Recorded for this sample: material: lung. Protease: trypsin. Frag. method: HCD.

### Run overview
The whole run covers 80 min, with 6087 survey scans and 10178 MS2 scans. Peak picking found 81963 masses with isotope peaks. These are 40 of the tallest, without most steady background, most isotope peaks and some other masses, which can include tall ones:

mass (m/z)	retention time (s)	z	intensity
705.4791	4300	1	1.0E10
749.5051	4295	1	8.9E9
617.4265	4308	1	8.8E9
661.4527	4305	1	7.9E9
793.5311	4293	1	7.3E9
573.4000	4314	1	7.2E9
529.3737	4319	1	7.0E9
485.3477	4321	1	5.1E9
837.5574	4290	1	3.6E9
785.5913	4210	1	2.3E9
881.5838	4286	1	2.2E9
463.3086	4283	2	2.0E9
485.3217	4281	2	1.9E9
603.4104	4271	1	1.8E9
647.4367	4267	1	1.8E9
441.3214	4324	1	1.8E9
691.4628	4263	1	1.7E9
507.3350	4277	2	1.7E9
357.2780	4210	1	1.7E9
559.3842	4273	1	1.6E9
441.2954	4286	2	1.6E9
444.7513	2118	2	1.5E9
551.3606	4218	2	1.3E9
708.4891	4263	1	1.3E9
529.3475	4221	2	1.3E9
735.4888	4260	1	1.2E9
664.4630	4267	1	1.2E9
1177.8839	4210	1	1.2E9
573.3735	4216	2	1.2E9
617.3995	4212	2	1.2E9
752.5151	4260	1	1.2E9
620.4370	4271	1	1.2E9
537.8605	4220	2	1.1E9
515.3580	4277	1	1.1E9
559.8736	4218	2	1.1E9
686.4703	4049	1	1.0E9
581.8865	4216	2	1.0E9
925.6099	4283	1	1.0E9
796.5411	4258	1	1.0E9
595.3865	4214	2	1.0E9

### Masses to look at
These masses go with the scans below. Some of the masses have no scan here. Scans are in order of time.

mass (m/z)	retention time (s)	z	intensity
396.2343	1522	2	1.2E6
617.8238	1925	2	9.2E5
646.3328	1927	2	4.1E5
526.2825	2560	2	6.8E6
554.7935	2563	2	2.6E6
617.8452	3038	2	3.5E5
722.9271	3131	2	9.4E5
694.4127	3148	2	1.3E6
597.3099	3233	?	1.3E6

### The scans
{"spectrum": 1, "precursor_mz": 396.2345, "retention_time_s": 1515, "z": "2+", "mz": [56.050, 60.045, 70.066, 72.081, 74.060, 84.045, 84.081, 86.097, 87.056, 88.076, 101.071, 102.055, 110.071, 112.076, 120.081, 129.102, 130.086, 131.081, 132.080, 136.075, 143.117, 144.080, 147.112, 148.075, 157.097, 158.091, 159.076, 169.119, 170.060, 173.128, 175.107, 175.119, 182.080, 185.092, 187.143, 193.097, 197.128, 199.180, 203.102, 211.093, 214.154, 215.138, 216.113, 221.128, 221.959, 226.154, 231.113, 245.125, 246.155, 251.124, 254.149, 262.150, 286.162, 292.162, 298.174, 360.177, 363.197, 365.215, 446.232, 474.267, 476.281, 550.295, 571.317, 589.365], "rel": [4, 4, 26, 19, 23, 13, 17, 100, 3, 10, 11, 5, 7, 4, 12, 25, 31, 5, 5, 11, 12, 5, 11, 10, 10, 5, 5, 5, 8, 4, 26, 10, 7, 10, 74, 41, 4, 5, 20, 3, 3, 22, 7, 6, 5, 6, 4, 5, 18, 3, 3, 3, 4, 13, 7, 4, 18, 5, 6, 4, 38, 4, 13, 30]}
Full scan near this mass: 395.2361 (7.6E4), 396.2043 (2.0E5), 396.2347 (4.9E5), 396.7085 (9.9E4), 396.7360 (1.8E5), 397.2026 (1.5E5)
Labelled peaks:
  175.119 y1
  262.150 y2
  363.197 y3
  476.281 y4
  589.365 y5
  203.102 b2
  158.091 y1-NH3
  245.125 y2-NH3
  185.092 b2-H2O
  298.174 b3-H2O
  74.060 a1
  175.107 a2
  60.045 immonium S
  86.097 immonium L/I
Sequence: TTILTSR - 0.99

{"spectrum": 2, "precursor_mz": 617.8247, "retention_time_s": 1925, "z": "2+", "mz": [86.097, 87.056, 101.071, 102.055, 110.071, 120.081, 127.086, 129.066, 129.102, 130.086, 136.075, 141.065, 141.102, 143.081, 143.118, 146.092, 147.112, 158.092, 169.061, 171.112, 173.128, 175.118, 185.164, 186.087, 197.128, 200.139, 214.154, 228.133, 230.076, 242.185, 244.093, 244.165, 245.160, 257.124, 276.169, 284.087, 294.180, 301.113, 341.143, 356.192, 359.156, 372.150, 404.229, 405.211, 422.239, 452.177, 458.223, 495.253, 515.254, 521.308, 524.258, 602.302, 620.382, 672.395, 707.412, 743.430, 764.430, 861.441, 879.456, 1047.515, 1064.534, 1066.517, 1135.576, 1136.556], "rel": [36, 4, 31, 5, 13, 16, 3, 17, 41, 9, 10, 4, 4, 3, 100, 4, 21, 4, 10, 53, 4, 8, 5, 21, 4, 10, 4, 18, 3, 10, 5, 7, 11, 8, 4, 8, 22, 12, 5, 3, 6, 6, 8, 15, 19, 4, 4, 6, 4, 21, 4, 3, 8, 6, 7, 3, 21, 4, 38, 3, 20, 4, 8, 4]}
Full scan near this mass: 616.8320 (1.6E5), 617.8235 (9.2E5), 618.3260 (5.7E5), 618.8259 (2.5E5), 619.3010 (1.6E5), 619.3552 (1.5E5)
Labelled peaks:
  147.112 y1
  294.180 y2
  422.239 y3
  521.308 y4
  620.382 y5
  707.412 y6
  764.430 y7
  879.456 y8
  1064.534 y10
  1135.576 y11
  171.112 b2
  228.133 b3
  356.192 b4
  129.102 y1-H2O
  130.086 y1-NH3
  276.169 y2-H2O
  404.229 y3-H2O
  405.211 y3-NH3
  861.441 y8-H2O
  495.253 y9-H2O++
  1047.515 y10-NH3
  524.258 y10-NH3++
  143.118 a2
  200.139 a3
  129.066 AG internal
  158.092 GQ-CO internal
  186.087 GQ internal
  244.093 QD internal
  257.124 AGQ internal
  301.113 GQD internal
  359.156 DGSV internal
  372.150 AGQD internal
  101.071 immonium Q
  120.081 immonium F
Sequence: VAGQDGSVVQFK - 0.99

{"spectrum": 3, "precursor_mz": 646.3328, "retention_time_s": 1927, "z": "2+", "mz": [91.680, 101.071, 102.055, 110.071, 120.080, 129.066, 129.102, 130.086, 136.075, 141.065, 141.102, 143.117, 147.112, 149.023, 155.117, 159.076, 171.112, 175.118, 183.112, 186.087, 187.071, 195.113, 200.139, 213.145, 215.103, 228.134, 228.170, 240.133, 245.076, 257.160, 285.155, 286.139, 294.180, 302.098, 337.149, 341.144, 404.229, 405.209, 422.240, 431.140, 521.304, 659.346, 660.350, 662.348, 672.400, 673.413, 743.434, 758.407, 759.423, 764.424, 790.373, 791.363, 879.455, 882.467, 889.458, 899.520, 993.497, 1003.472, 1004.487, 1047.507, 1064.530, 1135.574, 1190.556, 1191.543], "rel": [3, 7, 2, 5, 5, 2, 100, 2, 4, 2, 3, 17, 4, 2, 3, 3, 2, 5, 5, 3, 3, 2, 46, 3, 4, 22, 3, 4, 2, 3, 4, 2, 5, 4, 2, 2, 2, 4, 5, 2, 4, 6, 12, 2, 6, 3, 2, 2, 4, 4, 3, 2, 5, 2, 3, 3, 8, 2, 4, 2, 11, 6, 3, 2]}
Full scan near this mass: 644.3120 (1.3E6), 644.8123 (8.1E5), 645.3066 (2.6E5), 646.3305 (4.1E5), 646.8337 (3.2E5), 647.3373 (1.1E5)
Relative to scan 2, the neutral mass is about 57.02 Da heavier. The peaks in common include that scan's y1, y2, y3, y4, y7, y8, y10 and y11. Moved by the same mass: scan 2's b2 to 228.134, b3 to 285.155.
Labelled peaks:
  147.112 y1
  294.180 y2
  422.240 y3
  521.304 y4
  764.424 y7
  879.455 y8
  1064.530 y10
  1135.574 y11
  228.134 b2
  285.155 b3
  130.086 y1-NH3
  404.229 y3-H2O
  405.209 y3-NH3
  1047.507 y10-NH3
  129.102 a1
  200.139 a2
  257.160 a3
  129.066 AG internal
  186.087 GQ internal
  101.071 immonium Q
  120.080 immonium F
Sequence: [Carbamidomethyl]-VAGQDGSVVQFK - 0.90

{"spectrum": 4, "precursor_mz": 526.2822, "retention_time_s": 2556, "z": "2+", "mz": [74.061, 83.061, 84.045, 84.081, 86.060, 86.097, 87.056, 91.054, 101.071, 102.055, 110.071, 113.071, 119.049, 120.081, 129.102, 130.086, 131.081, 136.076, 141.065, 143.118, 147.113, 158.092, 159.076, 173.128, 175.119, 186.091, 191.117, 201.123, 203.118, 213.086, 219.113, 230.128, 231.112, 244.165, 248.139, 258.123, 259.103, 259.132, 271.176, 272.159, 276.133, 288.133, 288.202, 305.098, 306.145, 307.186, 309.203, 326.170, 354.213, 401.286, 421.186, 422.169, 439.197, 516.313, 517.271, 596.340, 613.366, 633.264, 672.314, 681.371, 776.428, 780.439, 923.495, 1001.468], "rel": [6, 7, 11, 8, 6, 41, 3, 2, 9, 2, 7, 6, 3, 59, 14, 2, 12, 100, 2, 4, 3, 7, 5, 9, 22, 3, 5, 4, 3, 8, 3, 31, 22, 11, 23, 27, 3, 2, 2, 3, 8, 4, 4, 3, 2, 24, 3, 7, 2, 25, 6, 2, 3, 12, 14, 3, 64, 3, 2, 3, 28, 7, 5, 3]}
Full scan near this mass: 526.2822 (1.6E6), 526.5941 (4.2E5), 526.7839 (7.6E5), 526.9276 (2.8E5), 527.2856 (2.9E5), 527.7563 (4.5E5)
Labelled peaks:
  175.119 y1
  288.202 y2
  401.286 y3
  516.313 y4
  613.366 y5
  307.186 y5++
  776.428 y6
  923.495 y7
  276.133 b2
  439.197 b3
  158.092 y1-NH3
  271.176 y2-NH3
  596.340 y5-NH3
  258.123 b2-H2O
  421.186 b3-H2O
  422.169 b3-NH3
  633.264 b5-H2O
  101.071 a1
  248.139 a2
  517.271 precursor-H2O++
  213.086 PD internal
  326.170 PDL internal
  84.045 immonium Q-NH3
  86.097 immonium L/I
  120.081 immonium F
  136.076 immonium Y
Sequence: QFYPDLIR - 0.99

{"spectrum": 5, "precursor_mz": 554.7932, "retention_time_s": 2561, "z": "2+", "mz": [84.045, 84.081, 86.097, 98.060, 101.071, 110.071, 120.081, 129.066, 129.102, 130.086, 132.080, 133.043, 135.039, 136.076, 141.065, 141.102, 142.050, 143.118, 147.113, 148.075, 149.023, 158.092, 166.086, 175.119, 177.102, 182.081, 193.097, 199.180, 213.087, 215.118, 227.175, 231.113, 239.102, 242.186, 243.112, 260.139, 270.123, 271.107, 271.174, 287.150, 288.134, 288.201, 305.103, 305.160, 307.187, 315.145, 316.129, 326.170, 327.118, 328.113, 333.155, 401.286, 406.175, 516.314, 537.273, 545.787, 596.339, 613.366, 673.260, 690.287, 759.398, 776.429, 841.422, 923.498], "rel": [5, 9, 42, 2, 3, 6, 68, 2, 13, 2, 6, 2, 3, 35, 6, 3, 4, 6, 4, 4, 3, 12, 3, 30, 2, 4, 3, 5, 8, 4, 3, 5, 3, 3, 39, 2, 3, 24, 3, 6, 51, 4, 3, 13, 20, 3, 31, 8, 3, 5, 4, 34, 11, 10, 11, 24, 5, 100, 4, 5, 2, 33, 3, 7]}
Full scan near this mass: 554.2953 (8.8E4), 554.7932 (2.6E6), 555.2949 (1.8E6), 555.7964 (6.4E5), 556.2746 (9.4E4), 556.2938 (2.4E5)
Compared with scan 4, this peptide measures about 57.02 Da heavier. Recurring here: that scan's y1, y2, y3, y4, y5, y5++, y6 and y7. Shifted by that mass: that scan's b2 to 333.155.
Labelled peaks:
  175.119 y1
  288.201 y2
  401.286 y3
  516.314 y4
  613.366 y5
  307.187 y5++
  776.429 y6
  923.498 y7
  333.155 b2
  271.174 y2-NH3
  596.339 y5-NH3
  759.398 y6-NH3
  315.145 b2-H2O
  316.129 b2-NH3
  690.287 b5-H2O
  158.092 a1
  305.160 a2
  545.787 precursor-H2O++
  199.180 LI-CO internal
  213.087 PD internal
  227.175 LI internal
  326.170 PDL internal
  84.045 immonium Q-NH3
  86.097 immonium L/I
  101.071 immonium Q
  120.081 immonium F
  136.076 immonium Y
Sequence: [Carbamidomethyl]-QFYPDLIR - 0.85

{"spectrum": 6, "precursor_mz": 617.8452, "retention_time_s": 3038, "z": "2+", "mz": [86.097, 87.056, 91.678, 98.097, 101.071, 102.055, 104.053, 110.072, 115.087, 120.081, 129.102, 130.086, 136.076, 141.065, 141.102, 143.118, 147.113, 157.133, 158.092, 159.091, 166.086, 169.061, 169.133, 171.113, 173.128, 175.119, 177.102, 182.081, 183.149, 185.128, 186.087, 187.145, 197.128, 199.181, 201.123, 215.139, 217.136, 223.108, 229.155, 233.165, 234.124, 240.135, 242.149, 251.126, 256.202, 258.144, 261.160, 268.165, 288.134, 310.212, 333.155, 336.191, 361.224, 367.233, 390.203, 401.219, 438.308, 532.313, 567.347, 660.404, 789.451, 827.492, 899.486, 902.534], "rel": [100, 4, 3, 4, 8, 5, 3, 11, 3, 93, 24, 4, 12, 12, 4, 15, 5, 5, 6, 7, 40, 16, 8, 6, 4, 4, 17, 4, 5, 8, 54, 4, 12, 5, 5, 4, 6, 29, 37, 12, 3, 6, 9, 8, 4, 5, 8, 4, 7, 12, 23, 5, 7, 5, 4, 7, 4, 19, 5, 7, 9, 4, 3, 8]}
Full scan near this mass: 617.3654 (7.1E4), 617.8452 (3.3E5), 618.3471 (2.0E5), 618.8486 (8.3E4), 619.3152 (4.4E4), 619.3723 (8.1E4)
Labelled peaks:
  166.086 y1
  223.108 y2
  336.191 y3
  532.313 y5
  660.404 y6
  789.451 y7
  902.534 y8
  186.087 b2
  333.155 b3
  169.061 b2-NH3
  158.092 a2
  143.118 LG-CO internal
  169.133 PV-CO internal
  171.113 LG internal
  197.128 PV internal
  233.165 FL-CO internal
  240.135 EK-H2O internal
  258.144 EK internal
  261.160 FL internal
  310.212 PVL internal
  367.233 PVLG internal
  390.203 FLE internal
  438.308 KPVL internal
  86.097 immonium L/I
  87.056 immonium N
  102.055 immonium E
  120.081 immonium F
Sequence: ANFLEKPVLGF - 0.99

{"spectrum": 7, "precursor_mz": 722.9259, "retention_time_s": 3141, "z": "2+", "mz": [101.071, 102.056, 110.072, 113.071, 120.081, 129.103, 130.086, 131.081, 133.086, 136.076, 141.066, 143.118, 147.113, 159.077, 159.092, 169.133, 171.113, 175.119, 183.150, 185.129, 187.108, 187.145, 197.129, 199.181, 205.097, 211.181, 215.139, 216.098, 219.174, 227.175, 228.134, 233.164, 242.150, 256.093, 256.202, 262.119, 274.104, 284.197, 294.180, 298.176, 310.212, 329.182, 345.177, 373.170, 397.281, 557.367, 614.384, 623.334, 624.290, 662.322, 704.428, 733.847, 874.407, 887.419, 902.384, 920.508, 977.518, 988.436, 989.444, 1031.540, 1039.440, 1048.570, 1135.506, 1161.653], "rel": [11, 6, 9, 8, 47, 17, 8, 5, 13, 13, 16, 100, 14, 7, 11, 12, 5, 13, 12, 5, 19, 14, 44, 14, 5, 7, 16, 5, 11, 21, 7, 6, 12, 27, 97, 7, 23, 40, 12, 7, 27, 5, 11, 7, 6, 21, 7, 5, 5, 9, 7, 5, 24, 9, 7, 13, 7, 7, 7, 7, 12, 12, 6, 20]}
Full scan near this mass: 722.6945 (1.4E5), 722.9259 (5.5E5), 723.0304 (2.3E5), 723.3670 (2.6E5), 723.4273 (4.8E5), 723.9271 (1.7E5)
Labelled peaks:
  147.113 y1
  557.367 y5
  704.428 y6
  920.508 y8
  1048.570 y9
  1161.653 y10
  171.113 b1
  284.197 b2
  397.281 b3
  129.103 y1-H2O
  130.086 y1-NH3
  1031.540 y9-NH3
  143.118 a1
  256.202 a2
  199.181 LI-CO internal
  216.098 QS internal
  227.175 LI internal
  242.150 IQ internal
  298.176 PSL internal
  329.182 IQS internal
  101.071 immonium Q
  102.056 immonium E
  120.081 immonium F
Sequence: [Carbamidomethyl]-LLIQSEFPSLLK - 0.80

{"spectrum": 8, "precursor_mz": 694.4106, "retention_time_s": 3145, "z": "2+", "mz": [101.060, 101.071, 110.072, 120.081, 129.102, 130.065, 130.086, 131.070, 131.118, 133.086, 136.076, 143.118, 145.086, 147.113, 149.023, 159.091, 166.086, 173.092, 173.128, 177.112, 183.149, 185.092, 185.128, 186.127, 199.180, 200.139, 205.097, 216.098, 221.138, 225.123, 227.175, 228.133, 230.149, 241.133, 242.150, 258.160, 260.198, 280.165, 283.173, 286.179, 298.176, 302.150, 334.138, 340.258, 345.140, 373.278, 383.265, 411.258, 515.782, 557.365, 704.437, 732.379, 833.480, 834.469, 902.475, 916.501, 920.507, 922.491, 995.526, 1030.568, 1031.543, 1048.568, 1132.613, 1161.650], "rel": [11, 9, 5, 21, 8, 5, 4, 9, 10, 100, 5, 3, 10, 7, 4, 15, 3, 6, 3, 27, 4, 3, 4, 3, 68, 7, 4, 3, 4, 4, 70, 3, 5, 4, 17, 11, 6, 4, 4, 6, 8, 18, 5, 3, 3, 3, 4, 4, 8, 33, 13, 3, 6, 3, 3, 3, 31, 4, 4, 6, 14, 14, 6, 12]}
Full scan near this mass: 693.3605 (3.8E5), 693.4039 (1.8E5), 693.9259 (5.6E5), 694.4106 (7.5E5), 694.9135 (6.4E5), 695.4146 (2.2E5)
Labelled peaks:
  147.113 y1
  260.198 y2
  373.278 y3
  557.365 y5
  704.437 y6
  833.480 y7
  920.507 y8
  1048.568 y9
  1161.650 y10
  227.175 b2
  340.258 b3
  129.102 y1-H2O
  130.086 y1-NH3
  1031.543 y9-NH3
  515.782 y9-H2O++
  199.180 a2
  185.092 PS internal
  216.098 QS internal
  242.150 IQ internal
  280.165 PSL-H2O internal
  298.176 PSL internal
  345.140 QSE internal
  411.258 PSLL internal
  101.071 immonium Q
  120.081 immonium F
Sequence: LLIQSEFPSLLK - 0.99

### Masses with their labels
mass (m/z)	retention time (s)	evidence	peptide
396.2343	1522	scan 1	TTILTSR
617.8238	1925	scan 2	VAGQDGSVVQFK
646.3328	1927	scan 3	[Carbamidomethyl]-VAGQDGSVVQFK
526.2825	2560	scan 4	QFYPDLIR
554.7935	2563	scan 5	[Carbamidomethyl]-QFYPDLIR
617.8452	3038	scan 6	ANFLEKPVLGF
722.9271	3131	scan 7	[Carbamidomethyl]-LLIQSEFPSLLK (uncertain)
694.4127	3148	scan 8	LLIQSEFPSLLK
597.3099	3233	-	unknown